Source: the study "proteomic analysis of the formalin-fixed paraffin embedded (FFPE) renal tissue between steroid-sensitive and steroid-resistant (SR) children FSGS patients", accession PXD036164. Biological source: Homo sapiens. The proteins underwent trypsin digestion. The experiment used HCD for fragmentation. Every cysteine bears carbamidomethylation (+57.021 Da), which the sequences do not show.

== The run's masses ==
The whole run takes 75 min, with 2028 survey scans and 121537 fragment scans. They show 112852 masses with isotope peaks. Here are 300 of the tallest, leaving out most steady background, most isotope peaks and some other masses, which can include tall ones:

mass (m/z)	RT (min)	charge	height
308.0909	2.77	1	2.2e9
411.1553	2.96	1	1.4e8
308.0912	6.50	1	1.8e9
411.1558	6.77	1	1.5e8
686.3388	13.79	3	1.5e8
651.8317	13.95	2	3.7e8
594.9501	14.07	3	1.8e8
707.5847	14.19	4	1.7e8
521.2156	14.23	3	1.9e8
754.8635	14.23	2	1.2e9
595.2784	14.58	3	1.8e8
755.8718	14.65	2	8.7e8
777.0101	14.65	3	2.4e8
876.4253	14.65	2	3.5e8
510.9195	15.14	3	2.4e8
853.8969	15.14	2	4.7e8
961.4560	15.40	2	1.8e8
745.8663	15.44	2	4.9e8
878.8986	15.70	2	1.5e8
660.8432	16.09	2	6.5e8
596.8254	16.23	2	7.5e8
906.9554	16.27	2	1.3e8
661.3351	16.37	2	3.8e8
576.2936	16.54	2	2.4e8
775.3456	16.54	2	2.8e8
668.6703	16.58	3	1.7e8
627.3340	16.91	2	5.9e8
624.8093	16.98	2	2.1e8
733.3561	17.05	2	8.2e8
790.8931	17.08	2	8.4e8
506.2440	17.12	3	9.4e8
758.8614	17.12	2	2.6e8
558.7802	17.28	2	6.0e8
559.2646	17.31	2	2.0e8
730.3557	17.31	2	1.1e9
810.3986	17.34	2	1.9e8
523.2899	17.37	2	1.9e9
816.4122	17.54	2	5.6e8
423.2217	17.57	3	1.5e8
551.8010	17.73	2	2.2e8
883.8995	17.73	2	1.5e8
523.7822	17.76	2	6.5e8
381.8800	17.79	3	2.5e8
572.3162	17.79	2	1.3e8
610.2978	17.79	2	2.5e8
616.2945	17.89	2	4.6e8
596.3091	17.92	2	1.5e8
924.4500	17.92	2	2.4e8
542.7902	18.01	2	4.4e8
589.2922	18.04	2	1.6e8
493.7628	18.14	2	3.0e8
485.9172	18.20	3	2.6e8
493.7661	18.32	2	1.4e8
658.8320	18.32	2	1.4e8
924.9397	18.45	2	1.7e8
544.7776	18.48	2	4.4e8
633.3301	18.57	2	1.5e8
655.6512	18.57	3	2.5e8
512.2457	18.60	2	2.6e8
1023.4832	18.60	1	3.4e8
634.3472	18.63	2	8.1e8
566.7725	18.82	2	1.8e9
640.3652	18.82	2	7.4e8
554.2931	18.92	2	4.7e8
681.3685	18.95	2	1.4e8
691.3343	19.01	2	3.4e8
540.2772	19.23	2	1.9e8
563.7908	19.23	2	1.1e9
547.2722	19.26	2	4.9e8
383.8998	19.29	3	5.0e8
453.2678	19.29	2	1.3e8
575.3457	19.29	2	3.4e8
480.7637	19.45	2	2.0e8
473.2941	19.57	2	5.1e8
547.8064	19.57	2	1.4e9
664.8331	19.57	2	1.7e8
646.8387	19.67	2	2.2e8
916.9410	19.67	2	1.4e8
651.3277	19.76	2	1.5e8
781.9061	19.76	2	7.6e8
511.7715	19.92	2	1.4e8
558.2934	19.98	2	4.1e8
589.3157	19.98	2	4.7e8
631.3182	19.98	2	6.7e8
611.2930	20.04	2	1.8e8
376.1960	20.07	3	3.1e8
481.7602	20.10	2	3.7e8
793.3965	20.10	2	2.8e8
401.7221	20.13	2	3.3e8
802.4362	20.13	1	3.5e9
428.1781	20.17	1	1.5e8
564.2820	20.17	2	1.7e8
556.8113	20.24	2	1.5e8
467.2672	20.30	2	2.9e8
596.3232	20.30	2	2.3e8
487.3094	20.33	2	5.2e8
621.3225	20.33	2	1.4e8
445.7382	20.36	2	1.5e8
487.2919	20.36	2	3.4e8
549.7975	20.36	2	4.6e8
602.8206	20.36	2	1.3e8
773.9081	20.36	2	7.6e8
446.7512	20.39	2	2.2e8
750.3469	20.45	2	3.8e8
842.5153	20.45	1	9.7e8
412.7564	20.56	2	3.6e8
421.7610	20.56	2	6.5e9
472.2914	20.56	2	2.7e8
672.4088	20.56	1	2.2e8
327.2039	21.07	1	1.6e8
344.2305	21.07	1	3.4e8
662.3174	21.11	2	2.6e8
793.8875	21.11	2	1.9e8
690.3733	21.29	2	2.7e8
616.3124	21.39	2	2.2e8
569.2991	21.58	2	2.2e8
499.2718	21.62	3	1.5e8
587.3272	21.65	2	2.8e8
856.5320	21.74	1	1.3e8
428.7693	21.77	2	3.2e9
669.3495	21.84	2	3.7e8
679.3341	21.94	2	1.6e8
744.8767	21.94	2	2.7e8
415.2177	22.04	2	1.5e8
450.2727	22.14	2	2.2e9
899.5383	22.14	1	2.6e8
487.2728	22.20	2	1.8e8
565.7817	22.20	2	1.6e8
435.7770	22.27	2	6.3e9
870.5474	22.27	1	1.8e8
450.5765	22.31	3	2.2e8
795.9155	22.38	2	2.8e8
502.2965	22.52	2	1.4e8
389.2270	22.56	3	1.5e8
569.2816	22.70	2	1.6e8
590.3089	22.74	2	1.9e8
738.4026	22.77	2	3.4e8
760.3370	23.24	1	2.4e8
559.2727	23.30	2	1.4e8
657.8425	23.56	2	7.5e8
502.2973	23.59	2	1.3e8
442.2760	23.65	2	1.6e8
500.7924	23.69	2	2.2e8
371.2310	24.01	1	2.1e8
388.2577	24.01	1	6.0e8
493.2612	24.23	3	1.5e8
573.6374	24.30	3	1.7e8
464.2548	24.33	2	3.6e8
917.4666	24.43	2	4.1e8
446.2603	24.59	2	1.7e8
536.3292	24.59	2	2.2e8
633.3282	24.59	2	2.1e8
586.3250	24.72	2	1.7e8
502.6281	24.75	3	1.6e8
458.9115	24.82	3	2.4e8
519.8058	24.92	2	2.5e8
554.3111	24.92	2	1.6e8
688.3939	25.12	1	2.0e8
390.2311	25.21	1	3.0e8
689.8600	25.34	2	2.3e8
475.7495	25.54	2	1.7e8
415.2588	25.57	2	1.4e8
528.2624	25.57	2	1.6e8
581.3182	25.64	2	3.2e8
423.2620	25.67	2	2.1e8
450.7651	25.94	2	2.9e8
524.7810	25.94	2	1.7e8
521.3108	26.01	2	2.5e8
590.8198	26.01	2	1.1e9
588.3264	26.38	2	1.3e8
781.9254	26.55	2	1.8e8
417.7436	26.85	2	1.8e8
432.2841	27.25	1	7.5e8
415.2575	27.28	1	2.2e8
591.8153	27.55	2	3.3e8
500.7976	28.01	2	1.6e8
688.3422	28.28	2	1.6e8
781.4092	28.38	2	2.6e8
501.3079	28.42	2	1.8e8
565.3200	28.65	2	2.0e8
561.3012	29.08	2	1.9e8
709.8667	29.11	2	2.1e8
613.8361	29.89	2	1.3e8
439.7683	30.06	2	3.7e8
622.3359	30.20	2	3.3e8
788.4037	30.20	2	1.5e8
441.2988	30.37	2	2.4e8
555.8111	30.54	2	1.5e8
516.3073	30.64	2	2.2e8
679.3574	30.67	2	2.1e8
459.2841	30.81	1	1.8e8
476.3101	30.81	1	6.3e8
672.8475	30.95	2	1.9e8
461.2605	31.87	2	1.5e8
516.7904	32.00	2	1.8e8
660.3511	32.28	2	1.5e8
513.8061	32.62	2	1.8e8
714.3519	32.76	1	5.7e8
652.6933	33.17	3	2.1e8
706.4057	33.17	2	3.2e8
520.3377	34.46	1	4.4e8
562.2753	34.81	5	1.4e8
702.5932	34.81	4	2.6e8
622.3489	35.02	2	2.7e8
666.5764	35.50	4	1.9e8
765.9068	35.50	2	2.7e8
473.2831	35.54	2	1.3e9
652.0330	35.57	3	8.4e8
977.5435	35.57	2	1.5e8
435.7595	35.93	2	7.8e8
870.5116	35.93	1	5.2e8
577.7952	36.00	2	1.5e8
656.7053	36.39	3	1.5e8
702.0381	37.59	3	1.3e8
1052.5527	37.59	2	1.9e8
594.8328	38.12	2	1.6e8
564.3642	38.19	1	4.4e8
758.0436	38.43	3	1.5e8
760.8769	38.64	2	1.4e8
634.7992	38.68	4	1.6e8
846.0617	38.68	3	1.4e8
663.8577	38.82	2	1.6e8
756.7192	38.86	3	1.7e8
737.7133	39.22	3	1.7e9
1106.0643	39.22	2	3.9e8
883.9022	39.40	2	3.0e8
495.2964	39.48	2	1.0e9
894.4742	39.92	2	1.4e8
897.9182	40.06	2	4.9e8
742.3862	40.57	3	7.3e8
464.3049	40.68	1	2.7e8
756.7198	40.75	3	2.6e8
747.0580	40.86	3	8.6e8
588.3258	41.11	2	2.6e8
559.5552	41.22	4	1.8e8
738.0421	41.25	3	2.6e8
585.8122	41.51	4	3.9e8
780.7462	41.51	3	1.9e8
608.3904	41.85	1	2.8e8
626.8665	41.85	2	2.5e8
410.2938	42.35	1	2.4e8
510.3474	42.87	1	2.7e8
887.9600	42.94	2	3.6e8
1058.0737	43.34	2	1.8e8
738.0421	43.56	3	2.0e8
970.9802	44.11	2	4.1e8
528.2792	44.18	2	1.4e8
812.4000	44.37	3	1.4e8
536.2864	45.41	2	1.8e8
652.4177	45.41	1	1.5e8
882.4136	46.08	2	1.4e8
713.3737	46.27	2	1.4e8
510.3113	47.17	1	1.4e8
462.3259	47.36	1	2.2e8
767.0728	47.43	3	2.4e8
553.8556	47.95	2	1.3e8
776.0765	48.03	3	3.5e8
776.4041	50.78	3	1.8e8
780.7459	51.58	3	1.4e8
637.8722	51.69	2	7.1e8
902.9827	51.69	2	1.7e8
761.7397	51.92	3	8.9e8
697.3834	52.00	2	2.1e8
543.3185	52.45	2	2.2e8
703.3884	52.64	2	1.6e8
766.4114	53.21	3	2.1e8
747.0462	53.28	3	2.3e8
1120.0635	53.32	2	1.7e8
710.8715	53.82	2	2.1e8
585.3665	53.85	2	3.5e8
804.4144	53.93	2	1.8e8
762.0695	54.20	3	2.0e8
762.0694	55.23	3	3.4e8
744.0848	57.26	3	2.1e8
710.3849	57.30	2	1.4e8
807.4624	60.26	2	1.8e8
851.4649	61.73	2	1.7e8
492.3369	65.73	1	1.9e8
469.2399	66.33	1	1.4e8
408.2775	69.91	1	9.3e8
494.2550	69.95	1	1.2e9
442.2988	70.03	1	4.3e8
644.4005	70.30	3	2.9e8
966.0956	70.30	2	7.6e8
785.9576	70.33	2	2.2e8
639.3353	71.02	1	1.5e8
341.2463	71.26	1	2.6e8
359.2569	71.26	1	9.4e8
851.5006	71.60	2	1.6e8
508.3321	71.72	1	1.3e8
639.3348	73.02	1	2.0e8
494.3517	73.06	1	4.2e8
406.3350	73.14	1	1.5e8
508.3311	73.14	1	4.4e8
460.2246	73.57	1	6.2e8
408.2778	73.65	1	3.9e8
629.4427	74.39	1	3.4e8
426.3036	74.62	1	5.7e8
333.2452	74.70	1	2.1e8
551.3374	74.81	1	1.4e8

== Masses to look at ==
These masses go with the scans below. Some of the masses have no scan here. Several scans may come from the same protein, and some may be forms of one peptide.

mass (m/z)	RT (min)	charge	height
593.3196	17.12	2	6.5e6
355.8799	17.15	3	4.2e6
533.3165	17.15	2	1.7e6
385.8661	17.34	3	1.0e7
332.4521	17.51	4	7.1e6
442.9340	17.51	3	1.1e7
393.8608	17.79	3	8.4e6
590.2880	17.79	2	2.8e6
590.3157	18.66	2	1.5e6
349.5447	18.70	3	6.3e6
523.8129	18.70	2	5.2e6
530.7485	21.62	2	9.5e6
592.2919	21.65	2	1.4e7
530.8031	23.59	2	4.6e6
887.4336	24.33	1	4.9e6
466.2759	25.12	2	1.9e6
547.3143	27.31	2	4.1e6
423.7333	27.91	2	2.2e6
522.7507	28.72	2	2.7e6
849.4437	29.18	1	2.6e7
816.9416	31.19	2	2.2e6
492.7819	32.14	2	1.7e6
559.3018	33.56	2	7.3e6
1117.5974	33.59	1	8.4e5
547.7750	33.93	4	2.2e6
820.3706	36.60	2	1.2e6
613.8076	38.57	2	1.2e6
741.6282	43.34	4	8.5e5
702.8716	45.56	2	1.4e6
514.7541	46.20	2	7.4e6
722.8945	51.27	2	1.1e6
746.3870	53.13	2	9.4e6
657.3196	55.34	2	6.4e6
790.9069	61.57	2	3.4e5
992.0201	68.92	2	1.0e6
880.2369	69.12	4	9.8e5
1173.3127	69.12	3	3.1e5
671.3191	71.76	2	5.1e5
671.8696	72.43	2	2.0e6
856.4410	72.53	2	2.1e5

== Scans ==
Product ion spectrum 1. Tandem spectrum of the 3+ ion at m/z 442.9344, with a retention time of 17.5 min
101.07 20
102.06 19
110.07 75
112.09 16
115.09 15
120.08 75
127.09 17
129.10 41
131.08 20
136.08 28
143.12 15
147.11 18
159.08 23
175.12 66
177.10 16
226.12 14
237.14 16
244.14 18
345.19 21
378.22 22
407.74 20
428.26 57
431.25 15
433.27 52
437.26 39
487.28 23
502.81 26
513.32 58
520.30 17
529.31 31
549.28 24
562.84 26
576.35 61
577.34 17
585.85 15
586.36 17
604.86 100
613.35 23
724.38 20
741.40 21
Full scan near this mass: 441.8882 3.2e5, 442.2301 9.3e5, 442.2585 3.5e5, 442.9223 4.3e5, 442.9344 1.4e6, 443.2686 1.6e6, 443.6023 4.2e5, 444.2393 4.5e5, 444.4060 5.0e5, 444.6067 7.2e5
Top candidate: TGFRPVRPQIR
Confidence: 99%
From: D-amino-acid oxidase (DAO, P14920)
Ions assigned: 604.86 (y10-NH3^2), 120.08 (F immonium), 175.12 (y1), 576.35 (y9-NH3^2), 513.32 (y4), 433.27 (y7^2), 437.26 (parent-NH3^3), 502.81 (y8-NH3^2), 159.08 (b2), 101.07 (Q immonium), 407.74 (b7^2), 131.08 (a2), 520.30 (b9^2), 226.12 (PQ internal)

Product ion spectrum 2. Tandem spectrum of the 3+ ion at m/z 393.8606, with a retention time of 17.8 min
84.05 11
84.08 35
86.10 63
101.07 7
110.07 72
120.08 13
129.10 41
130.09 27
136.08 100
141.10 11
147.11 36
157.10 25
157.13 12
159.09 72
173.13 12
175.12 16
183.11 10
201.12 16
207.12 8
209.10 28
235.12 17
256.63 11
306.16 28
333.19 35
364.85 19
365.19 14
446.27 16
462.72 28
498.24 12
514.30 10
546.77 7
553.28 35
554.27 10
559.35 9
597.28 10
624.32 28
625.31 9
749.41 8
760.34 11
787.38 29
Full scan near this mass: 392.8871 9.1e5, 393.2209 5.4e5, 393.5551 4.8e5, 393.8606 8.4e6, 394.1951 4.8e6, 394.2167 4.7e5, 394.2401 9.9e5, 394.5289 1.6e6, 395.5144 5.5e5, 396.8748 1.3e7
Top candidate: SPAHYAGYWK
Confidence: 99%
From: Enoyl-CoA delta isomerase 1, mitochondrial (ECI1, P42126)
Ions assigned: 136.08 (Y immonium), 110.07 (H immonium), 159.09 (W immonium), 129.10 (y1-H2O), 147.11 (y1), 553.28 (y4), 333.19 (y2), 84.08 (K-NH3 immonium), 787.38 (y6), 209.10 (AH internal), 624.32 (y5), 306.16 (PAH internal), 462.72 (y7^2), 130.09 (y1-NH3), 157.10 (a2), 364.85 (y9^3), 498.24 (y8^2), 597.28 (PAHYAG internal), 546.77 (y9^2)

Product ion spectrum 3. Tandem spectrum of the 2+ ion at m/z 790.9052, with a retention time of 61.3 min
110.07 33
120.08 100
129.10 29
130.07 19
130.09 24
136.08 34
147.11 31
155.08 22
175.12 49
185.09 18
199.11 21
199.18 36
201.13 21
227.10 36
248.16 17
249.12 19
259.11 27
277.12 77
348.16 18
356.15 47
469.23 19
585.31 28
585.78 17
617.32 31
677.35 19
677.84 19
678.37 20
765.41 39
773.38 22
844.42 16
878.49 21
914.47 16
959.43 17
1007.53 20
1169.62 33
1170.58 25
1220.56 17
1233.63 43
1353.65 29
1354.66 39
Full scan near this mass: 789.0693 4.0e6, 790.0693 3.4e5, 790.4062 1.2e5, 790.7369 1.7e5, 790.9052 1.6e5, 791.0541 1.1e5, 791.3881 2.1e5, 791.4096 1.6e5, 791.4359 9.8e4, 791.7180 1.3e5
Top candidate: [Formyl]-TFAPEEISAM[Oxidation]VLTK
Confidence: 85%
From: Endoplasmic reticulum chaperone BiP (HSPA5, P11021)
Ions assigned: 120.08 (F immonium), 277.12 (b2), 356.15 (PEE internal), 1233.63 (y11), 765.41 (y7), 227.10 (PE internal), 617.32 (y11^2), 147.11 (y1), 129.10 (y1-H2O), 259.11 (b2-H2O), 130.09 (y1-NH3), 878.49 (y8), 199.11 (PE-CO internal), 1007.53 (y9), 469.23 (PEEI internal), 249.12 (a2), 348.16 (b3), 248.16 (y2), 1220.56 (b11)

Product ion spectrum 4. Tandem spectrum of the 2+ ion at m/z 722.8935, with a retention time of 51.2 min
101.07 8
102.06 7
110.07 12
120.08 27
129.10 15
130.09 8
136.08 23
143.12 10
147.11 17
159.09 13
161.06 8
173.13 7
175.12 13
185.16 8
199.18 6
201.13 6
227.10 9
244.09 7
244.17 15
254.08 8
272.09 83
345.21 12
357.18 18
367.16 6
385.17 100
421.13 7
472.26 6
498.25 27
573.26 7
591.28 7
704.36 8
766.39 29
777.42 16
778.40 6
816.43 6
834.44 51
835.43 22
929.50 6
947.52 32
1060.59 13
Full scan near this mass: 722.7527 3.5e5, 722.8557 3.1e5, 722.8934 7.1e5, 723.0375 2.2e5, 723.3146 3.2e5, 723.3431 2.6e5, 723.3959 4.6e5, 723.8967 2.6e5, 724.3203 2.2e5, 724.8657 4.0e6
Top candidate: [Formyl]-DQLLLGPTYATPK
Confidence: 85%
From: Trifunctional enzyme subunit beta, mitochondrial (HADHB, P55084)
Ions assigned: 385.17 (b3), 272.09 (b2), 834.44 (y8), 947.52 (y9), 498.25 (b4), 136.08 (Y immonium), 357.18 (a3), 147.11 (y1), 777.42 (y7), 129.10 (y1-H2O), 244.17 (y2), 1060.59 (y10), 345.21 (y3), 130.09 (y1-NH3), 101.07 (Q immonium), 254.08 (b2-H2O), 244.09 (a2), 816.43 (y8-H2O), 929.50 (y9-H2O), 367.16 (b3-H2O)

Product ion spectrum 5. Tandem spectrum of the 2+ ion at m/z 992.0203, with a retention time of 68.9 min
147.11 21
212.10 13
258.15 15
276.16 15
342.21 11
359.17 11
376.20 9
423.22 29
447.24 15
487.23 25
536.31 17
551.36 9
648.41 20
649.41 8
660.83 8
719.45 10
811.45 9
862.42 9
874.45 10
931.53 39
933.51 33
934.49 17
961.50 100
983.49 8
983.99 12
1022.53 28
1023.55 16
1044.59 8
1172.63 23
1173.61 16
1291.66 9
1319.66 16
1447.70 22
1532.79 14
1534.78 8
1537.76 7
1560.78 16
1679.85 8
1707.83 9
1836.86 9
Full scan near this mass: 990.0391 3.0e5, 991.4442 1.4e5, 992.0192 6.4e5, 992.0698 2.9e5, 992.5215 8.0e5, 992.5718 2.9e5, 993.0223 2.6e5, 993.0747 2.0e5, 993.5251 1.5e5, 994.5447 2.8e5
Top candidate: [Formyl]-YVRPGGGFVPNFQLFEK
Confidence: 80%
From: Glutathione peroxidase 3 (GPX3, P22352), if the peptide is right
Ions assigned: 961.50 (b9), 423.22 (y3), 1022.53 (y8), 487.23 (PNFQ internal), 1447.70 (b13), 147.11 (y1), 536.31 (y4), 1319.66 (b12), 1560.78 (b14), 447.24 (b3), 258.15 (y2-H2O), 276.16 (y2), 212.10 (PN internal), 983.99 (parent-NH3^2 iso1), 359.17 (PNF internal), 811.45 (y6), 862.42 (b8), 1291.66 (a12), 983.49 (parent-NH3^2)

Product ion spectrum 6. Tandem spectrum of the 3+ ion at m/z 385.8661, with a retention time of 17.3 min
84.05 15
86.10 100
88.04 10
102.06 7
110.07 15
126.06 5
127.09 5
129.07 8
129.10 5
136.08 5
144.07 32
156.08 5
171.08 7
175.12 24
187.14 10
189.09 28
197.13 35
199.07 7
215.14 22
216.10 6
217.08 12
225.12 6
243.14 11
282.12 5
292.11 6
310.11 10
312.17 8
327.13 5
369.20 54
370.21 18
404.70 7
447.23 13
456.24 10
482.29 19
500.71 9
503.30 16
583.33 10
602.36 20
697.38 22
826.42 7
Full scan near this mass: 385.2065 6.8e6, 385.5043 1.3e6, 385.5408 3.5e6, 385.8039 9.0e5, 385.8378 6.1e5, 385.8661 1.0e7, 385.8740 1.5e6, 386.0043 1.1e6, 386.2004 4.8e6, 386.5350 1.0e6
Top candidate: DTLENTIGHR
Confidence: 99%
From: Enoyl-CoA delta isomerase 1, mitochondrial (ECI1, P42126)
Ions assigned: 86.10 (L/I immonium), 369.20 (y3), 197.13 (TL-H2O internal), 189.09 (a2), 175.12 (y1), 215.14 (TL internal), 697.38 (y6), 482.29 (y4), 84.05 (E-H2O immonium), 110.07 (H immonium), 217.08 (b2), 243.14 (LE internal), 583.33 (y5), 88.04 (a1), 187.14 (TL-CO internal), 826.42 (y7), 102.06 (E immonium), 199.07 (b2-H2O), 404.70 (y7-H2O^2), 216.10 (NT internal), 225.12 (LE-H2O internal)

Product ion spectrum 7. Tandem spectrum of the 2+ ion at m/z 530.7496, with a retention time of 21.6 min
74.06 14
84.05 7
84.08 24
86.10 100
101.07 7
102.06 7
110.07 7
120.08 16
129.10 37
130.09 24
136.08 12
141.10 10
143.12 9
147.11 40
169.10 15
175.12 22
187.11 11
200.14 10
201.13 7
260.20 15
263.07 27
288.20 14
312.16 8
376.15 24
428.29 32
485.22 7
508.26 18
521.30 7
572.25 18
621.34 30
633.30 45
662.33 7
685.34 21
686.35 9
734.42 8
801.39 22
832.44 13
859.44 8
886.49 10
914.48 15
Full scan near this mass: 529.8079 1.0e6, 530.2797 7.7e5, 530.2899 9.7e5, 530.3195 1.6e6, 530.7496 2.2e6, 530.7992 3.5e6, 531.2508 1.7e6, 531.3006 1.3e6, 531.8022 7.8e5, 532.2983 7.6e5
Top candidate: M[Oxidation]DILSYM[Oxidation]R
Confidence: 99%
From: Glutathione peroxidase 3 (GPX3, P22352)
Ions assigned: 86.10 (L/I immonium), 621.34 (y5-CH4SO), 263.07 (b2), 376.15 (b3), 175.12 (y1), 685.34 (y5), 508.26 (y4-CH4SO), 572.25 (y4), 136.08 (Y immonium), 312.16 (b3-CH4SO), 485.22 (y3)

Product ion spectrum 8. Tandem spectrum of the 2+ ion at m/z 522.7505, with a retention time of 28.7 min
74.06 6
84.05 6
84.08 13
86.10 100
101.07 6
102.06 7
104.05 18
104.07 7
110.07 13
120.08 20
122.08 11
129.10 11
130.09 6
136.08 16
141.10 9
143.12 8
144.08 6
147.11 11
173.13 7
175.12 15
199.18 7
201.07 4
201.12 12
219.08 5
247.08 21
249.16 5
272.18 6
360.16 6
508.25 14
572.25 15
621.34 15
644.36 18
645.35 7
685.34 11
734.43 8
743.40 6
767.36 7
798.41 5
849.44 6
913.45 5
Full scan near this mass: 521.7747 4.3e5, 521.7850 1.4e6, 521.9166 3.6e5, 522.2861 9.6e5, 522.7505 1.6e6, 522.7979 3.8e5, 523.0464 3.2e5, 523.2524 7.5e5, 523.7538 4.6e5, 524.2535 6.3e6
Relative to scan 7, this peptide measures about 16.00 Da lighter. Recurring here: that scan's y1, y4 and y5. Shifted by that mass: that scan's b2 to 247.08, b3 to 360.16.
Top candidate: MDILSYM[Oxidation]R
Confidence: 99%
From: Glutathione peroxidase 3 (GPX3, P22352)
Ions assigned: 86.10 (L/I immonium), 247.08 (b2), 104.05 (M immonium), 136.08 (Y immonium), 175.12 (y1), 621.34 (y5-CH4SO), 572.25 (y4), 508.25 (y4-CH4SO), 201.12 (LS internal), 685.34 (y5), 173.13 (LS-CO internal), 360.16 (b3), 219.08 (a2), 913.45 (y7), 798.41 (y6)

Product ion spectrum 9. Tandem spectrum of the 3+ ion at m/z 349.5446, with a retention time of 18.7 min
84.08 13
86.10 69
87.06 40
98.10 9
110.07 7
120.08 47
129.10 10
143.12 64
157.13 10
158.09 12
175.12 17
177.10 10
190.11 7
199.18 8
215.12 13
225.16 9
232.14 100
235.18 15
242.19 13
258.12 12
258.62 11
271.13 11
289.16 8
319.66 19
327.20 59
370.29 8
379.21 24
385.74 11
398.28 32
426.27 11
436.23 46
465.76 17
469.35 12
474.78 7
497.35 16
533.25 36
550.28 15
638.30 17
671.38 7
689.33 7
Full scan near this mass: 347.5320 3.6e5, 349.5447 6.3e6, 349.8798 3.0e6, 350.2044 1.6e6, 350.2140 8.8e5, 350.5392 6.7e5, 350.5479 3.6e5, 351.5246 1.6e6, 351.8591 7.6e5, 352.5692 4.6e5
Top candidate: VK[Methyl]VGVNGFGR
Confidence: 85%
From: Glyceraldehyde-3-phosphate dehydrogenase (GAPDH, P04406)
Ions assigned: 232.14 (y2), 120.08 (F immonium), 436.23 (y4), 87.06 (N immonium), 533.25 (y5-NH3), 398.28 (b4), 379.21 (y3), 175.12 (y1), 465.76 (y9-NH3^2), 497.35 (b5), 550.28 (y5), 215.12 (y2-NH3), 242.19 (b2), 158.09 (y1-NH3), 469.35 (a5), 225.16 (b2-NH3), 370.29 (a4), 689.33 (y7-NH3), 190.11 (y3^2)

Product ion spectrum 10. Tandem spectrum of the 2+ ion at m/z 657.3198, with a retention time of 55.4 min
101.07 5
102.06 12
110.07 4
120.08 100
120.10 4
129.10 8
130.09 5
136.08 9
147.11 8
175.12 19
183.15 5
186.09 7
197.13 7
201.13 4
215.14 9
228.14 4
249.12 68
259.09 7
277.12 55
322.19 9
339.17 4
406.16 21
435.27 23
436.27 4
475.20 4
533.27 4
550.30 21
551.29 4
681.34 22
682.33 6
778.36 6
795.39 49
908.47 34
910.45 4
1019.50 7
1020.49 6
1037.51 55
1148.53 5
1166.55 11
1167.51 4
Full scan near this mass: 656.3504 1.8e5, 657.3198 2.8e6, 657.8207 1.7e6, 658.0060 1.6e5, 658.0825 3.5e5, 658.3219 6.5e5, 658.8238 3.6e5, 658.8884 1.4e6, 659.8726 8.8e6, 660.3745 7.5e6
Top candidate: FEELNMDLFR
Confidence: 99%
From: Endoplasmic reticulum chaperone BiP (HSPA5, P11021)
Ions assigned: 120.08 (F immonium), 249.12 (a2), 277.12 (b2), 1037.51 (y8), 795.39 (y6), 908.47 (y7), 435.27 (y3), 681.34 (y5), 406.16 (b3), 550.30 (y4), 175.12 (y1), 102.06 (E immonium), 1166.55 (y9), 322.19 (y2), 259.09 (EE internal), 1019.50 (y8-H2O), 778.36 (y6-NH3), 1020.49 (y8-NH3), 533.27 (y4-NH3)

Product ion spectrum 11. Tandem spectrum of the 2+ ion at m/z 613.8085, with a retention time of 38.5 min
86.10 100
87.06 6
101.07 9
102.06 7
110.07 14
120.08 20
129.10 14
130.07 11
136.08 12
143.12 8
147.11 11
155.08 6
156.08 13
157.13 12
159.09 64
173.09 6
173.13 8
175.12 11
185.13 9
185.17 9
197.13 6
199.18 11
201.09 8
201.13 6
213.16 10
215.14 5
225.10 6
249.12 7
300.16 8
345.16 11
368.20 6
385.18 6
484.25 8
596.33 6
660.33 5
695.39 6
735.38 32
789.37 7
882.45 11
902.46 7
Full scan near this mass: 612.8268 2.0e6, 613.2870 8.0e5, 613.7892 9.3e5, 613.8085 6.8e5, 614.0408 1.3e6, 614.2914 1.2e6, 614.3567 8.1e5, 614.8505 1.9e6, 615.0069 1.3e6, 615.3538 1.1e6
Top candidate: TGWFPSNYVR
Confidence: 45%
From: Rho guanine nucleotide exchange factor 7 (ARHGEF7, Q14155) (or a close relative), if the peptide is right
Ions assigned: 159.09 (W immonium), 735.38 (y6), 120.08 (F immonium), 136.08 (Y immonium), 882.45 (y7), 175.12 (y1), 345.16 (b3), 87.06 (N immonium)

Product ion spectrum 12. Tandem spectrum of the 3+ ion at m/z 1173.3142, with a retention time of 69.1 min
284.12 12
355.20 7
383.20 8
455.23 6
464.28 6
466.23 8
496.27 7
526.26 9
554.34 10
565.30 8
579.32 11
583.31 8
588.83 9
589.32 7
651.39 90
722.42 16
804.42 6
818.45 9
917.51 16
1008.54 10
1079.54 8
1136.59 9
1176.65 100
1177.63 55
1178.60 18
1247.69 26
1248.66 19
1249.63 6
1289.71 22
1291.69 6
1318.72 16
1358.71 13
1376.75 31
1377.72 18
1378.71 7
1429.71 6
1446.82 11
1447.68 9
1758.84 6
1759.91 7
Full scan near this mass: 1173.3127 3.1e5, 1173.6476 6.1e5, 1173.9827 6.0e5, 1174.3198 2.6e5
Top candidate: LPPGVDPAAVTSALSPEGVLSIQAAPASAQAPPPAAAK
Confidence: 90%
From: Heat shock protein beta-6 (HSPB6, O14558)
Ions assigned: 1176.65 (b13), 651.39 (y7), 1376.75 (b15), 1247.69 (y14), 1289.71 (b14), 1377.72 (y30-NH3^2), 917.51 (b10), 722.42 (y8), 1318.72 (y15), 1358.71 (b15-H2O), 579.32 (b6), 554.34 (y6), 1008.54 (y11), 588.83 (y13^2), 818.45 (b9), 526.26 (PASAQA internal), 383.20 (VDPA internal), 496.27 (y11-NH3^2), 455.23 (PASAQ internal), 464.28 (b5)

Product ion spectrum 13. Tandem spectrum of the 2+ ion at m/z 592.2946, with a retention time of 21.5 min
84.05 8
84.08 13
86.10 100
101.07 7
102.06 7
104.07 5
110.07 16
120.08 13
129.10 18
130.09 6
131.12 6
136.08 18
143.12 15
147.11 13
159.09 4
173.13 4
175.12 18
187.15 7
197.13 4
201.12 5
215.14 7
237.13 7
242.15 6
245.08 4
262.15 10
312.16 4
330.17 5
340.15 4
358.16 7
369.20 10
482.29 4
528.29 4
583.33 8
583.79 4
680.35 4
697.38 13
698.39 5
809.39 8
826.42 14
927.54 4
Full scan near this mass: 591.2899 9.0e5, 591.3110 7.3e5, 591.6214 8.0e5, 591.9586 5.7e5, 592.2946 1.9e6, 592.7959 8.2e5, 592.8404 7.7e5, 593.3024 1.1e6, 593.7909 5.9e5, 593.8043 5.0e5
Against scan 6, this peptide measures about 28.00 Da heavier. Shared peaks include that scan's y1, y3, y4, y5, y6 and y7. Moved by the same mass: scan 6's b2 to 245.08.
Top candidate: [Formyl]-DTLENTIGHR
Confidence: 85%
From: Enoyl-CoA delta isomerase 1, mitochondrial (ECI1, P42126)
Ions assigned: 86.10 (L/I immonium), 175.12 (y1), 110.07 (H immonium), 826.42 (y7), 697.38 (y6), 369.20 (y3), 84.05 (E-H2O immonium), 583.33 (y5), 809.39 (y7-NH3), 358.16 (b3), 215.14 (TL internal), 187.15 (TL-CO internal), 102.06 (E immonium), 330.17 (a3), 482.29 (y4), 340.15 (b3-H2O), 680.35 (y6-NH3), 197.13 (TL-H2O internal), 245.08 (b2)

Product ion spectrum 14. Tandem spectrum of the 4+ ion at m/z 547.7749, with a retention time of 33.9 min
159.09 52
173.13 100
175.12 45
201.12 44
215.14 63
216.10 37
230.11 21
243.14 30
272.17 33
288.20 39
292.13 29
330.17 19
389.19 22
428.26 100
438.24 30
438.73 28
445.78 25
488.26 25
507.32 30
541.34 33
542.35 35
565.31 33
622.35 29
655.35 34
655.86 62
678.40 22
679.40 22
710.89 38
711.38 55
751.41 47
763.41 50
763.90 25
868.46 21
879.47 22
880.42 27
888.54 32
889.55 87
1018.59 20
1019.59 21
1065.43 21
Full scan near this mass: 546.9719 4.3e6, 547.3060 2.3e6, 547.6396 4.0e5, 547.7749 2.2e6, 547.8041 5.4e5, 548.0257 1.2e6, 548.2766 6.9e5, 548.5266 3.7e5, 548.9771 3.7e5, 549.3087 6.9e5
Top candidate: IEWLESHQDADIEDFK[Methyl]AK
Confidence: 35%
From: Endoplasmic reticulum chaperone BiP (HSPA5, P11021), if the peptide is right
Ions assigned: 215.14 (a2), 159.09 (W immonium), 751.41 (y6), 201.12 (y2-NH3), 243.14 (b2), 507.32 (y4), 622.35 (y5), 880.42 (y15^2), 389.19 (y10^3)

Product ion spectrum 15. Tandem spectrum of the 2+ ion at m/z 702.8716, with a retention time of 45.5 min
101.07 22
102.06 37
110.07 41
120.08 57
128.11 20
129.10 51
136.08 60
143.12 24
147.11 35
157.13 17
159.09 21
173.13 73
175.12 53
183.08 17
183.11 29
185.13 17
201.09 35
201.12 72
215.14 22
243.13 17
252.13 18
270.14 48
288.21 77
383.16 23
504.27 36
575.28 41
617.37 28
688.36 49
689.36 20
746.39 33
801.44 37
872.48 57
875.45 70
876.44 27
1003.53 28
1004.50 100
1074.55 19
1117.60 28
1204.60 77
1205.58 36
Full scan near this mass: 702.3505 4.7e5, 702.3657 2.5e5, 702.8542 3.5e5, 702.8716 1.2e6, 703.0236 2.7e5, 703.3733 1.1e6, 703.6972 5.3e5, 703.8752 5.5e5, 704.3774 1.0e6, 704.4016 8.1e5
Top candidate: VTSLEEELTDLR
Confidence: 99%
From: FK506-binding protein 15 (FKBP15, Q5T1M5)
Ions assigned: 1004.50 (y8), 288.21 (y2), 1204.60 (y10), 173.13 (a2), 201.12 (b2), 875.45 (y7), 175.12 (y1), 270.14 (b3-H2O), 102.06 (E immonium), 504.27 (y4), 746.39 (y6), 183.11 (b2-H2O), 617.37 (y5), 215.14 (LT internal), 243.13 (LE internal)

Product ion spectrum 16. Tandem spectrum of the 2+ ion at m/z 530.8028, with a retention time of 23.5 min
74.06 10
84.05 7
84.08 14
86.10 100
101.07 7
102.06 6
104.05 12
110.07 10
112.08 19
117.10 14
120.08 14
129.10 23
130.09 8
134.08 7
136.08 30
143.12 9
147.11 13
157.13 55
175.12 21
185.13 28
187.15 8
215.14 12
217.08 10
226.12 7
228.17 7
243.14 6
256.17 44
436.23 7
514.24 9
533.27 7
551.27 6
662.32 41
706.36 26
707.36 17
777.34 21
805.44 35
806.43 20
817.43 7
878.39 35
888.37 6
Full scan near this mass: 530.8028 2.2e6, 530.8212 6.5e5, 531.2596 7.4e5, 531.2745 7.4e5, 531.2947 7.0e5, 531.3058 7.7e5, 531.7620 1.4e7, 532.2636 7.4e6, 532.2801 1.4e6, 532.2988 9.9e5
Top candidate: [Formyl]-VKVGVNGFGR
Confidence: 20%
Lower-ranked matches: VK[Formyl]VGVNGFGR (20%)
The doubt is over which residue is modified.
From: Glyceraldehyde-3-phosphate dehydrogenase (GAPDH, P04406), if the peptide is right
Ions assigned under the best match: 256.17 (b2), 805.44 (y8), 706.36 (y7), 175.12 (y1), 120.08 (F immonium), 84.08 (K-NH3 immonium), 436.23 (y4), 228.17 (a2)

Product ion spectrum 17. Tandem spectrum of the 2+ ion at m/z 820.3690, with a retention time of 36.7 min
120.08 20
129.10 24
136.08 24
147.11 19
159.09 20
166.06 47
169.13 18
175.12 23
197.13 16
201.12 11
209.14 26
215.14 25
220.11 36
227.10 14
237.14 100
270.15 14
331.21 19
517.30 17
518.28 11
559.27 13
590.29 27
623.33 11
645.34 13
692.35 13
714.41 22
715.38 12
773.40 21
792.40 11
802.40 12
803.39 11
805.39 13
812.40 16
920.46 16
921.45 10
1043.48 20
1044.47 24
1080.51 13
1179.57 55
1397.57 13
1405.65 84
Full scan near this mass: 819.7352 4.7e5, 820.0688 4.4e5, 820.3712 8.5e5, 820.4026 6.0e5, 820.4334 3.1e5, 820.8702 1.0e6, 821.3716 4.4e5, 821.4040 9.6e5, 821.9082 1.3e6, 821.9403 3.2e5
Top candidate: ELSDDCFQQWGVR
Confidence: 99%
From: Lysosomal Pro-X carboxypeptidase (PRCP, P42785)
Ions assigned: 215.14 (a2), 175.12 (y1), 773.40 (y6), 120.08 (F immonium), 159.09 (W immonium), 331.21 (y3), 517.30 (y4), 920.46 (y7), 1397.57 (y11), 1080.51 (y8), 645.34 (y5)

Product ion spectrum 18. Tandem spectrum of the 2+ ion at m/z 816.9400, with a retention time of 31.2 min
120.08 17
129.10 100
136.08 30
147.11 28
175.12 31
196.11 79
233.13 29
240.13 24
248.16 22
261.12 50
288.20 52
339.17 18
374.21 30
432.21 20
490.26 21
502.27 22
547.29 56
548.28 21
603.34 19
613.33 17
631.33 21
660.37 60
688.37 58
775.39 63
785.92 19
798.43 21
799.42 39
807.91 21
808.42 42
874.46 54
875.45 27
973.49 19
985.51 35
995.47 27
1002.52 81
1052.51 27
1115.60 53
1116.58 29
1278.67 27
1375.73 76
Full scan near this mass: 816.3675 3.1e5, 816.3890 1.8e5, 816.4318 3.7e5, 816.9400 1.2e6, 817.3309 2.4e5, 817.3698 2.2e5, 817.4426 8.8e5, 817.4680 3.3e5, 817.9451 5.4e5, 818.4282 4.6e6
Top candidate: TK[Formyl]PYIQVDIGGGQTK
Confidence: 50%
Lower-ranked matches: [Formyl]-TKPYIQVDIGGGQTK (40%)
The doubt is over which residue is modified.
From: Endoplasmic reticulum chaperone BiP (HSPA5, P11021)
Ions assigned under the best match: 129.10 (y1-H2O), 1002.52 (y10), 1375.73 (y13), 775.39 (y8), 660.37 (y7), 688.37 (y13^2), 547.29 (y6), 874.46 (y9), 1115.60 (y11), 261.12 (PY internal), 808.42 (parent-NH3^2), 985.51 (y10-NH3), 136.08 (Y immonium), 374.21 (PYI internal), 233.13 (PY-CO internal), 147.11 (y1), 1278.67 (y12), 240.13 (b2-H2O), 248.16 (y2), 502.27 (PYIQ internal), 490.26 (y5), 973.49 (b8), 613.33 (b5-H2O)

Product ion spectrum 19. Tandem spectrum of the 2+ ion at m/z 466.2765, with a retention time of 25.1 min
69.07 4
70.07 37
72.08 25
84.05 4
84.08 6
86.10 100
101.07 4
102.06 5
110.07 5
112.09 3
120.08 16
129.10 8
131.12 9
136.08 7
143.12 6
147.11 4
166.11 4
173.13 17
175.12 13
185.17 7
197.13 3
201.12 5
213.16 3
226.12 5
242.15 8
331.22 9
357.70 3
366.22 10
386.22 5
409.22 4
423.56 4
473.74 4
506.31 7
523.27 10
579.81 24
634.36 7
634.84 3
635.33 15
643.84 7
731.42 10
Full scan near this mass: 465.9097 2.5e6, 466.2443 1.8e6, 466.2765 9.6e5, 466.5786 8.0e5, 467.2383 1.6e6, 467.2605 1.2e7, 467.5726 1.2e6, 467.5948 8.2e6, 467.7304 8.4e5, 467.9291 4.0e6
Top candidate: TVPQFIAR
Confidence: 30%
Lower-ranked matches: SLPIFQAR (5%)
Another sequence also explains some of the peaks.
From: RNA-binding protein with multiple splicing (RBPMS, Q93062), if the peptide is right
Ions assigned under the best match: 86.10 (L/I immonium), 70.07 (P immonium), 72.08 (V immonium), 173.13 (a2), 120.08 (F immonium), 175.12 (y1), 366.22 (y6^2), 731.42 (y6), 506.31 (y4), 226.12 (PQ internal), 201.12 (b2), 101.07 (Q immonium), 84.05 (Q-NH3 immonium), 112.09 (R-NH3 immonium), 197.13 (VP internal), 357.70 (y6-NH3^2)

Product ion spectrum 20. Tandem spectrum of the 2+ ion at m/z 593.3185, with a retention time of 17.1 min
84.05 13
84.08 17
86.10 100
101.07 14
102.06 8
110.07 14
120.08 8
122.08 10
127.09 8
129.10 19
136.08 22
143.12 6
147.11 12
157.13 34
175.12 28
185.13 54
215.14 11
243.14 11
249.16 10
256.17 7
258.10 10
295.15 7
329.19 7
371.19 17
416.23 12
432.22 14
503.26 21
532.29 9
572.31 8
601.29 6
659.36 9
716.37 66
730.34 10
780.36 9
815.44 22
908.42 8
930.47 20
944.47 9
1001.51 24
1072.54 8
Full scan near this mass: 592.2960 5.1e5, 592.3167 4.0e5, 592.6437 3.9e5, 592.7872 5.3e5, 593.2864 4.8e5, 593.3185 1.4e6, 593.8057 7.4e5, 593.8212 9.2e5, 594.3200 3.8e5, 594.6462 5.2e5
Top candidate: LAADVGK[Formyl]AGAER
Confidence: 90%
From: ADP/ATP translocase 2 (SLC25A5, P05141)
Ions assigned: 86.10 (L/I immonium), 716.37 (y7), 185.13 (b2), 157.13 (a2), 175.12 (y1), 1001.51 (y10), 815.44 (y8), 503.26 (y5), 930.47 (y9), 371.19 (b4), 432.22 (y4), 84.05 (E-H2O immonium), 659.36 (y6), 1072.54 (y11), 102.06 (E immonium), 256.17 (b3)

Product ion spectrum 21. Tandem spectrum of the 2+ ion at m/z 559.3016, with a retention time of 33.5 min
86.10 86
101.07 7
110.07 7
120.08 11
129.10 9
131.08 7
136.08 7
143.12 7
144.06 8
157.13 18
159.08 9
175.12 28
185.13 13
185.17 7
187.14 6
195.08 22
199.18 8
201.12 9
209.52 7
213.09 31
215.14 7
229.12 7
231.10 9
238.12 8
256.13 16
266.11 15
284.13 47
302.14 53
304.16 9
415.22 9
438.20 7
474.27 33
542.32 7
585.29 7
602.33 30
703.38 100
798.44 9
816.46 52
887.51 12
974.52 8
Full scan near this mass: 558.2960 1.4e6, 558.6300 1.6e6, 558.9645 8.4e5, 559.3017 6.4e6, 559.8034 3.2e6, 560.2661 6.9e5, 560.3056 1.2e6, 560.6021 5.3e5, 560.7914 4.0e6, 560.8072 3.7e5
Top candidate: [Acetyl]-TSALTQGLER
Confidence: 99%
From: Ragulator complex protein LAMTOR4 (LAMTOR4, Q0VGL1)
Ions assigned: 703.38 (y6), 86.10 (L/I immonium), 302.14 (b3), 816.46 (y7), 284.13 (b3-H2O), 474.27 (y4), 213.09 (b2-H2O), 602.33 (y5), 175.12 (y1), 157.13 (AL-CO internal), 185.13 (AL internal), 887.51 (y8), 231.10 (b2), 415.22 (b4), 304.16 (y2), 159.08 (SA internal), 798.44 (y7-H2O), 144.06 (b1), 974.52 (y9), 131.08 (SA-CO internal), 215.14 (LT internal), 101.07 (Q immonium), 585.29 (y5-NH3), 187.14 (LT-CO internal)

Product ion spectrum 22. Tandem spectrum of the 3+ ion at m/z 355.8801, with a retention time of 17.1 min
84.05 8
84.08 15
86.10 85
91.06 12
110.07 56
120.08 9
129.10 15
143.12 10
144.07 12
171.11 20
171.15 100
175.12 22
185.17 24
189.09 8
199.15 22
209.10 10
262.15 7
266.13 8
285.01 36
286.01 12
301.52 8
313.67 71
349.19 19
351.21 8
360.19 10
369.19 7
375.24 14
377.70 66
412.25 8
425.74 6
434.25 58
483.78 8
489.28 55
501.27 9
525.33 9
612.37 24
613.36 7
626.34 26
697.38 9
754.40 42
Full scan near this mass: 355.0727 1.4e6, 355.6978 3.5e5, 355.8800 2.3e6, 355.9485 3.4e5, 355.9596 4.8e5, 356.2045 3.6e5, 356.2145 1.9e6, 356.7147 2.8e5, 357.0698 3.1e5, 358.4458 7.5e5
Top candidate: VVLGAHNLSR
Confidence: 99%
From: Neutrophil elastase (ELANE, P08246)
Ions assigned: 171.15 (a2), 86.10 (L/I immonium), 313.67 (y5^2), 377.70 (y7^2), 434.25 (y8^2), 110.07 (H immonium), 489.28 (y4), 754.40 (y7), 626.34 (y5), 199.15 (b2), 175.12 (y1), 171.11 (LG internal), 349.19 (y6^2), 375.24 (y3), 143.12 (LG-CO internal), 209.10 (AH internal), 697.38 (y6), 483.78 (y9^2), 266.13 (GAH internal), 369.19 (y7-NH3^2), 262.15 (y2), 425.74 (y8-NH3^2)

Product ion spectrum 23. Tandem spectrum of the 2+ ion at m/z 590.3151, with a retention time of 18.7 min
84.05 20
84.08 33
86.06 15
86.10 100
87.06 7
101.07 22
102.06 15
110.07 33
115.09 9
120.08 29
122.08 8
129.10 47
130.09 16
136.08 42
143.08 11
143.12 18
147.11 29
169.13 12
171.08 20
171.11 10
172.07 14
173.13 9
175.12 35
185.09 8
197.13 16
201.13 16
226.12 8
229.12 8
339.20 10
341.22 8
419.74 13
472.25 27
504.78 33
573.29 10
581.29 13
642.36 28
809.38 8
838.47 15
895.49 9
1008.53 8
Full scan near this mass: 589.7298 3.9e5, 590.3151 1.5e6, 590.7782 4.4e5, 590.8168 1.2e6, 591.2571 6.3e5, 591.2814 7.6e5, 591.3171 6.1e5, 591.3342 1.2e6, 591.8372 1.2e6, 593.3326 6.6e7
Top candidate: GNP[Oxidation]GPVGIPSP[Oxidation]R
Confidence: 35%
Lower-ranked matches: GNP[Oxidation]GPVGIP[Oxidation]SPR (35%)
The doubt is over which residue is modified.
From: Collagen alpha-6(IV) chain (COL4A6, Q14031), if the peptide is right
Ions assigned under the best match: 86.10 (L/I immonium), 175.12 (y1), 504.78 (y10^2), 642.36 (y6), 472.25 (y4), 838.47 (y8), 172.07 (b2), 419.74 (y8^2), 87.06 (N immonium)

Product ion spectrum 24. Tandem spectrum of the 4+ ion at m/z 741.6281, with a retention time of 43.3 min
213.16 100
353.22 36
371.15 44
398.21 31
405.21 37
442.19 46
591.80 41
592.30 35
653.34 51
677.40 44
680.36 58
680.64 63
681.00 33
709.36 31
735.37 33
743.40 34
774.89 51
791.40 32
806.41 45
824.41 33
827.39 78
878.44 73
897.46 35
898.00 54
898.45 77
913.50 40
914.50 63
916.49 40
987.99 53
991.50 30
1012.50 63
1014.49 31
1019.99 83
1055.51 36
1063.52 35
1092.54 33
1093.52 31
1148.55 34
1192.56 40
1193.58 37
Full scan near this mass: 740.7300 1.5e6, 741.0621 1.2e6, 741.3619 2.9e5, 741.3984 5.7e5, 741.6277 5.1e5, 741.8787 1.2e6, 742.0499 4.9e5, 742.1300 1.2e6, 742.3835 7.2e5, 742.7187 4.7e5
Top candidate: VIISAPSADAPM[Oxidation]FVMGVNHEK[Methyl]YDNSLK
Confidence: 15%
Lower-ranked matches: VIISAPSADAPM[Oxidation]FVMGVNHEKYD[Methyl]NSLK (10%); VIISAPSADAP[Oxidation]MFVMGVNHEK[Methyl]YDNSLK (5%)
The doubt is over which residue is modified.
From: Glyceraldehyde-3-phosphate dehydrogenase (GAPDH, P04406), if the peptide is right
Ions assigned under the best match: 213.16 (b2), 1019.99 (y17^2), 827.39 (y22^3), 987.99 (y17-CH4SO^2), 774.89 (y13^2), 1055.51 (y18^2), 1148.55 (y20^2), 824.41 (y14^2), 709.36 (y12^2)

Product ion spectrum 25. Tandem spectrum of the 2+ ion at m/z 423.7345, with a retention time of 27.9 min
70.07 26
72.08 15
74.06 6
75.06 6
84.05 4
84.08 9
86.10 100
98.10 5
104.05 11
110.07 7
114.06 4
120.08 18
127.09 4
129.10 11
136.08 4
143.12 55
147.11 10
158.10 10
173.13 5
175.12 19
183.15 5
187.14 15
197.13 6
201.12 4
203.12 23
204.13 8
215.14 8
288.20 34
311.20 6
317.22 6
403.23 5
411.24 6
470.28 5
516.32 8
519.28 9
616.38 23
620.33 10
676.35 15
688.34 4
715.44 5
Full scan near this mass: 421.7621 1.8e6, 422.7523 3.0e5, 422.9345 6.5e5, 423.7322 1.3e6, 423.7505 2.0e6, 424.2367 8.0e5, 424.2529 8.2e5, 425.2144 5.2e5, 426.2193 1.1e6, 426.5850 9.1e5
Top candidate: [Acetyl]-ALTSDLGK
Confidence: 99%
From: Sulfotransferase 1C2 (SULT1C2, O00338)
Ions assigned: 86.10 (L/I immonium), 129.10 (y1-H2O), 620.33 (y6), 147.11 (y1), 84.08 (K-NH3 immonium), 519.28 (y5), 204.13 (y2), 74.06 (T immonium), 317.22 (y3), 114.06 (b1)

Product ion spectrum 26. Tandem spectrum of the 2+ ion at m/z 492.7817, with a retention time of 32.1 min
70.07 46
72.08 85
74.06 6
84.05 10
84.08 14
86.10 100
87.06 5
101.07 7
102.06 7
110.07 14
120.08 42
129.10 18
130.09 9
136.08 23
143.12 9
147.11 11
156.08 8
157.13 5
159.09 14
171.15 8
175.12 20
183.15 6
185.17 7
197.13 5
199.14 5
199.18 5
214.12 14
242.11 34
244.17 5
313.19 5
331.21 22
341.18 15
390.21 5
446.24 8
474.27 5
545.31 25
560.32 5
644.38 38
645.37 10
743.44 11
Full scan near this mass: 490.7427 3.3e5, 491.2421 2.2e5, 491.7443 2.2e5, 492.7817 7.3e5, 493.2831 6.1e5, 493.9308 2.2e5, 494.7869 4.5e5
Top candidate: [Formyl]-NVVVVDGVR
Confidence: 85%
From: Trifunctional enzyme subunit beta, mitochondrial (HADHB, P55084)
Ions assigned: 72.08 (V immonium), 644.38 (y6), 242.11 (b2), 545.31 (y5), 331.21 (y3), 175.12 (y1), 341.18 (b3), 214.12 (a2), 743.44 (y7), 171.15 (VV-CO internal), 446.24 (y4), 87.06 (N immonium), 199.14 (VV internal), 313.19 (a3)

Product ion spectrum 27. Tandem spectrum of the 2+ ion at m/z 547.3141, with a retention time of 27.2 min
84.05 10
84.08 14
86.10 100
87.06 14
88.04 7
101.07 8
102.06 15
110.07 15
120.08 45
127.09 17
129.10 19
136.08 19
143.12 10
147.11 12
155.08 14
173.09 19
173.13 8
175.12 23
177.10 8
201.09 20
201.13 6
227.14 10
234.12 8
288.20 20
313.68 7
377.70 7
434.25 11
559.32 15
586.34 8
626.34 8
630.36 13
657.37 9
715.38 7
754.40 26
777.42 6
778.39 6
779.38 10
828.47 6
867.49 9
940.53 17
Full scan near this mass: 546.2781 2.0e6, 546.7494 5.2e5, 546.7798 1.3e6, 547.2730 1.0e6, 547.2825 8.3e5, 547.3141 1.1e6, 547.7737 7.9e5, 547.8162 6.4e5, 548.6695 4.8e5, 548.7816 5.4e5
Top candidate: [Formyl]-VVLGAHNLSR
Confidence: 35%
From: Neutrophil elastase (ELANE, P08246), if the peptide is right
Ions assigned: 86.10 (L/I immonium), 754.40 (y7), 175.12 (y1), 110.07 (H immonium), 87.06 (N immonium), 434.25 (y8^2), 227.14 (b2), 867.49 (y8), 626.34 (y5), 313.68 (y5^2), 377.70 (y7^2)

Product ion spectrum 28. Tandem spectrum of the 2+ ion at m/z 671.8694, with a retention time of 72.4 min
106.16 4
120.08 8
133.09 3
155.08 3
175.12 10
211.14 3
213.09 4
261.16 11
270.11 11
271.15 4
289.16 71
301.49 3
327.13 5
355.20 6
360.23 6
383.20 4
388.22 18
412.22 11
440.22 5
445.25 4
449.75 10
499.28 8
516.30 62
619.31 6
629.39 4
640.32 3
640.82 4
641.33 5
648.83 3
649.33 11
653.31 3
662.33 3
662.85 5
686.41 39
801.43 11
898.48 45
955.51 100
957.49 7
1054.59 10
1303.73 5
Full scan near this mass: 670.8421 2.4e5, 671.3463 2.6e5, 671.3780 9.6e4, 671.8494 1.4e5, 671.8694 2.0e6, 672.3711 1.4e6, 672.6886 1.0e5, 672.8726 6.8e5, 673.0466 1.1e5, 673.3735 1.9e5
Top candidate: [Formyl]-FLVGPDGIPIMR
Confidence: 85%
From: Glutathione peroxidase 3 (GPX3, P22352)
Ions assigned: 955.51 (y9), 289.16 (b2), 516.30 (y4), 898.48 (y8), 686.41 (y6), 388.22 (b3), 261.16 (a2), 801.43 (y7), 270.11 (GPD internal), 175.12 (y1), 449.75 (y8^2), 1054.59 (y10), 499.28 (y4-NH3), 120.08 (F immonium), 360.23 (a3), 327.13 (GPDG internal), 445.25 (b4), 271.15 (b2-H2O), 629.39 (y5), 213.09 (PD internal), 155.08 (GP internal), 211.14 (IP internal)

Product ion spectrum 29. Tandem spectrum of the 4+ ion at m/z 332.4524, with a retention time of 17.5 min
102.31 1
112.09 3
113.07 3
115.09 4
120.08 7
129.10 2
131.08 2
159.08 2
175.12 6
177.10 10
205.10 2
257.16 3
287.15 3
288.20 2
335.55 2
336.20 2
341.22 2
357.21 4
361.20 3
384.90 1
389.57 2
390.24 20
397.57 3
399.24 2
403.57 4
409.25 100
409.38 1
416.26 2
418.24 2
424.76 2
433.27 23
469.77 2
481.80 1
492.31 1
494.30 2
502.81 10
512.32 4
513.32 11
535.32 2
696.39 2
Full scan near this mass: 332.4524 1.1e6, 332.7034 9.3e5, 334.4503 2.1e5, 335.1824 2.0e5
The same neutral mass as scan 1, in a different charge state and at about the same time. Shared peaks include scan 1's b2, y1, y4 and y7^2.
Top candidate: TGFRPVRPQIR
Confidence: 99%
From: D-amino-acid oxidase (DAO, P14920)
Ions assigned: 409.25 (y10^3), 433.27 (y7^2), 390.24 (y9^3), 513.32 (y4), 502.81 (y8-NH3^2), 177.10 (GF-CO internal), 120.08 (F immonium), 175.12 (y1), 112.09 (R-NH3 immonium), 257.16 (y4^2), 424.76 (y7-NH3^2), 131.08 (a2), 341.22 (y8^3), 159.08 (b2), 205.10 (GF internal), 288.20 (y2), 416.26 (y3), 399.24 (y3-NH3)

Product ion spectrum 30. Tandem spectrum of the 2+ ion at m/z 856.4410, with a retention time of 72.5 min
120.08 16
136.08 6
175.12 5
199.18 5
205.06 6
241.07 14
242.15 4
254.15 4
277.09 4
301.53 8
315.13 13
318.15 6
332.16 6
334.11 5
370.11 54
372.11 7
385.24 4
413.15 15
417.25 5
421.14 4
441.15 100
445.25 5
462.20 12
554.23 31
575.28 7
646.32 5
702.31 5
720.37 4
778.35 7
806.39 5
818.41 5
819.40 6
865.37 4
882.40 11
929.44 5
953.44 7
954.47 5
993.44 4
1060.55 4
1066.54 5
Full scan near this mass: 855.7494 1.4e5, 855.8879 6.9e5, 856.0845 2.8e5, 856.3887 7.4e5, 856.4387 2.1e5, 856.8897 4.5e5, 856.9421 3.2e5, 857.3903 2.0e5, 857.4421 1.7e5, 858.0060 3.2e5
Top candidate: [Formyl]-TQGFLALFSGDTGEIK
Confidence: 40%
From: RuvB-like 2 (RUVBL2, Q9Y230), if the peptide is right
Ions assigned: 120.08 (F immonium), 315.13 (b3), 462.20 (b4), 575.28 (b5), 953.44 (y9), 646.32 (b6), 806.39 (y8), 1066.54 (y10)

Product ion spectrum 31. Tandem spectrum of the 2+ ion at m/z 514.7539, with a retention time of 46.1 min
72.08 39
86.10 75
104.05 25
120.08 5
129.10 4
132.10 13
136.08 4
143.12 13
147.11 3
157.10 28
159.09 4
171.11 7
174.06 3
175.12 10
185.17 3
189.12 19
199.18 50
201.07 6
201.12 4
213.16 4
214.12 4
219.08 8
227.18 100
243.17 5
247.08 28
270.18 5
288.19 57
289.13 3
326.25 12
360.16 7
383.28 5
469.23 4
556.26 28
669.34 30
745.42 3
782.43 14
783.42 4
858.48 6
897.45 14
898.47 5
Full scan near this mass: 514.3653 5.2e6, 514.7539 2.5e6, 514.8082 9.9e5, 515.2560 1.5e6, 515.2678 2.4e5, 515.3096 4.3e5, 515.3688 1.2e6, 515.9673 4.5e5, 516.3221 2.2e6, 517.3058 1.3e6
Compared with scan 8, this peptide measures about 15.99 Da lighter. Recurring here: scan 8's b2, b3 and y1. Moved by the same mass: that scan's y4 to 556.26, y5 to 669.34, y6 to 782.43, y7 to 897.45.
Top candidate: MDILSYMR
Confidence: 99%
From: Glutathione peroxidase 3 (GPX3, P22352)
Ions assigned: 86.10 (L/I immonium), 669.34 (y5), 556.26 (y4), 247.08 (b2), 104.05 (M immonium), 782.43 (y6), 897.45 (y7), 175.12 (y1), 219.08 (a2), 360.16 (b3), 136.08 (Y immonium), 469.23 (y3), 289.13 (y2-NH3)

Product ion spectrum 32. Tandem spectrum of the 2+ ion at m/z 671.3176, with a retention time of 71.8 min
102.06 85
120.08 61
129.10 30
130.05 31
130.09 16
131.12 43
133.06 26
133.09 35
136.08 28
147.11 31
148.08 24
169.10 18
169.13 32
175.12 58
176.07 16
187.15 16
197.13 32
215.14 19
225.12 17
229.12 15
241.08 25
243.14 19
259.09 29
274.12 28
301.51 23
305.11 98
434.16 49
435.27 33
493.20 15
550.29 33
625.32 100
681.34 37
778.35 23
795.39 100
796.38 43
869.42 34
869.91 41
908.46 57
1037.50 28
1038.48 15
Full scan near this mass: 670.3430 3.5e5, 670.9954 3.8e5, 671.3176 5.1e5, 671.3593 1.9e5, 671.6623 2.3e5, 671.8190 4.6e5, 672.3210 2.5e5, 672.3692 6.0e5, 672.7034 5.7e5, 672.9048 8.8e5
Relative to scan 10, this peptide measures about 28.00 Da heavier. Recurring here: that scan's y1, y3, y4, y5, y6, y7 and y8. Moved by the same mass: scan 10's b2 to 305.11, b3 to 434.16.
Top candidate: [Formyl]-FEELNMDLFR
Confidence: 90%
From: Endoplasmic reticulum chaperone BiP (HSPA5, P11021)
Ions assigned: 795.39 (y6), 305.11 (b2), 102.06 (E immonium), 120.08 (F immonium), 175.12 (y1), 908.46 (y7), 434.16 (b3), 681.34 (y5), 435.27 (y3), 550.29 (y4), 259.09 (EE internal), 1037.50 (y8), 241.08 (EE-H2O internal), 148.08 (a1), 778.35 (y6-NH3), 243.14 (EL internal), 225.12 (EL-H2O internal), 176.07 (b1), 229.12 (DL internal)

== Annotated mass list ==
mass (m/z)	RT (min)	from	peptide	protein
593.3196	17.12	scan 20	LAADVGK[Formyl]AGAER	SLC25A5
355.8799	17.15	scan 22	VVLGAHNLSR	ELANE
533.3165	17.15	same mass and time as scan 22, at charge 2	VVLGAHNLSR	ELANE
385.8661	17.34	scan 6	DTLENTIGHR	ECI1
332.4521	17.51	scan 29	TGFRPVRPQIR	DAO
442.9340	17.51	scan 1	TGFRPVRPQIR	DAO
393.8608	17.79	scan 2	SPAHYAGYWK	ECI1
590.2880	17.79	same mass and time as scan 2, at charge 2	SPAHYAGYWK	ECI1
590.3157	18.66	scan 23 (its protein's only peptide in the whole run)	GNP[Oxidation]GPVGIPSP[Oxidation]R (only a guess)	COL4A6, if the peptide is right (rests on one peptide)
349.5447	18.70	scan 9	VK[Methyl]VGVNGFGR	GAPDH
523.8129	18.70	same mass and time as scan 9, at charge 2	VK[Methyl]VGVNGFGR	GAPDH
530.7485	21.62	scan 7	M[Oxidation]DILSYM[Oxidation]R	GPX3
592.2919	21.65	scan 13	[Formyl]-DTLENTIGHR	ECI1
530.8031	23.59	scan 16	[Formyl]-VKVGVNGFGR (only a guess)	GAPDH, if the peptide is right
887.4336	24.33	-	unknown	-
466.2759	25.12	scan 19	TVPQFIAR (only a guess)	RBPMS, if the peptide is right
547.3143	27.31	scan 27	[Formyl]-VVLGAHNLSR (only a guess)	ELANE, if the peptide is right
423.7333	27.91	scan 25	[Acetyl]-ALTSDLGK	SULT1C2
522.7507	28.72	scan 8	MDILSYM[Oxidation]R	GPX3
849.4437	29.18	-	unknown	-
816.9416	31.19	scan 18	TK[Formyl]PYIQVDIGGGQTK (site uncertain)	HSPA5
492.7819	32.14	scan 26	[Formyl]-NVVVVDGVR	HADHB
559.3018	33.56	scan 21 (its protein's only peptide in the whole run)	[Acetyl]-TSALTQGLER	LAMTOR4 (rests on one peptide)
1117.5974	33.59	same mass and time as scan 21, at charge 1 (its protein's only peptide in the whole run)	[Acetyl]-TSALTQGLER	LAMTOR4 (rests on one peptide)
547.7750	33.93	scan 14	IEWLESHQDADIEDFK[Methyl]AK (only a guess)	HSPA5, if the peptide is right
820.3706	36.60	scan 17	ELSDDCFQQWGVR	PRCP
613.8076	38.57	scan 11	TGWFPSNYVR (only a guess)	ARHGEF7 (or a close relative), if the peptide is right
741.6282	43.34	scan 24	VIISAPSADAPM[Oxidation]FVMGVNHEK[Methyl]YDNSLK (only a guess)	GAPDH, if the peptide is right
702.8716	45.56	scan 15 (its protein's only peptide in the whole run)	VTSLEEELTDLR	FKBP15 (rests on one peptide)
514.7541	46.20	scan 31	MDILSYMR	GPX3
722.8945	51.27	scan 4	[Formyl]-DQLLLGPTYATPK	HADHB
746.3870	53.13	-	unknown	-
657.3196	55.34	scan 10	FEELNMDLFR	HSPA5
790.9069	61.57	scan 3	[Formyl]-TFAPEEISAM[Oxidation]VLTK	HSPA5
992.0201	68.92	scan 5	[Formyl]-YVRPGGGFVPNFQLFEK (uncertain)	GPX3, if the peptide is right
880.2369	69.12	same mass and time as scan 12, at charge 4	LPPGVDPAAVTSALSPEGVLSIQAAPASAQAPPPAAAK	HSPB6
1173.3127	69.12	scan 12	LPPGVDPAAVTSALSPEGVLSIQAAPASAQAPPPAAAK	HSPB6
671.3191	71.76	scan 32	[Formyl]-FEELNMDLFR	HSPA5
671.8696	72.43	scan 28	[Formyl]-FLVGPDGIPIMR	GPX3
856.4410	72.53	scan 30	[Formyl]-TQGFLALFSGDTGEIK (only a guess)	RUVBL2, if the peptide is right

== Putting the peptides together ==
- Scans 2, 6 and 13: 2 peptides of Enoyl-CoA delta isomerase 1, mitochondrial (ECI1, P42126). These scans cover residues 117-126 and 191-200 of its 302 residues.
- Scans 3, 10, 18 and 32: 3 peptides of Endoplasmic reticulum chaperone BiP (HSPA5, P11021). These scans cover residues 124-152 and 327-336 of its 654 residues. Scan 14 may belong here too.
- Scans 4 and 26: 2 peptides of Trifunctional enzyme subunit beta, mitochondrial (HADHB, P55084). These scans cover residues 53-61 and 349-361 of its 474 residues.
- Scans 7, 8, 28 and 31: 2 peptides of Glutathione peroxidase 3 (GPX3, P22352). These scans cover residues 186-197 and 209-216 of its 226 residues. Scan 5 may belong here too.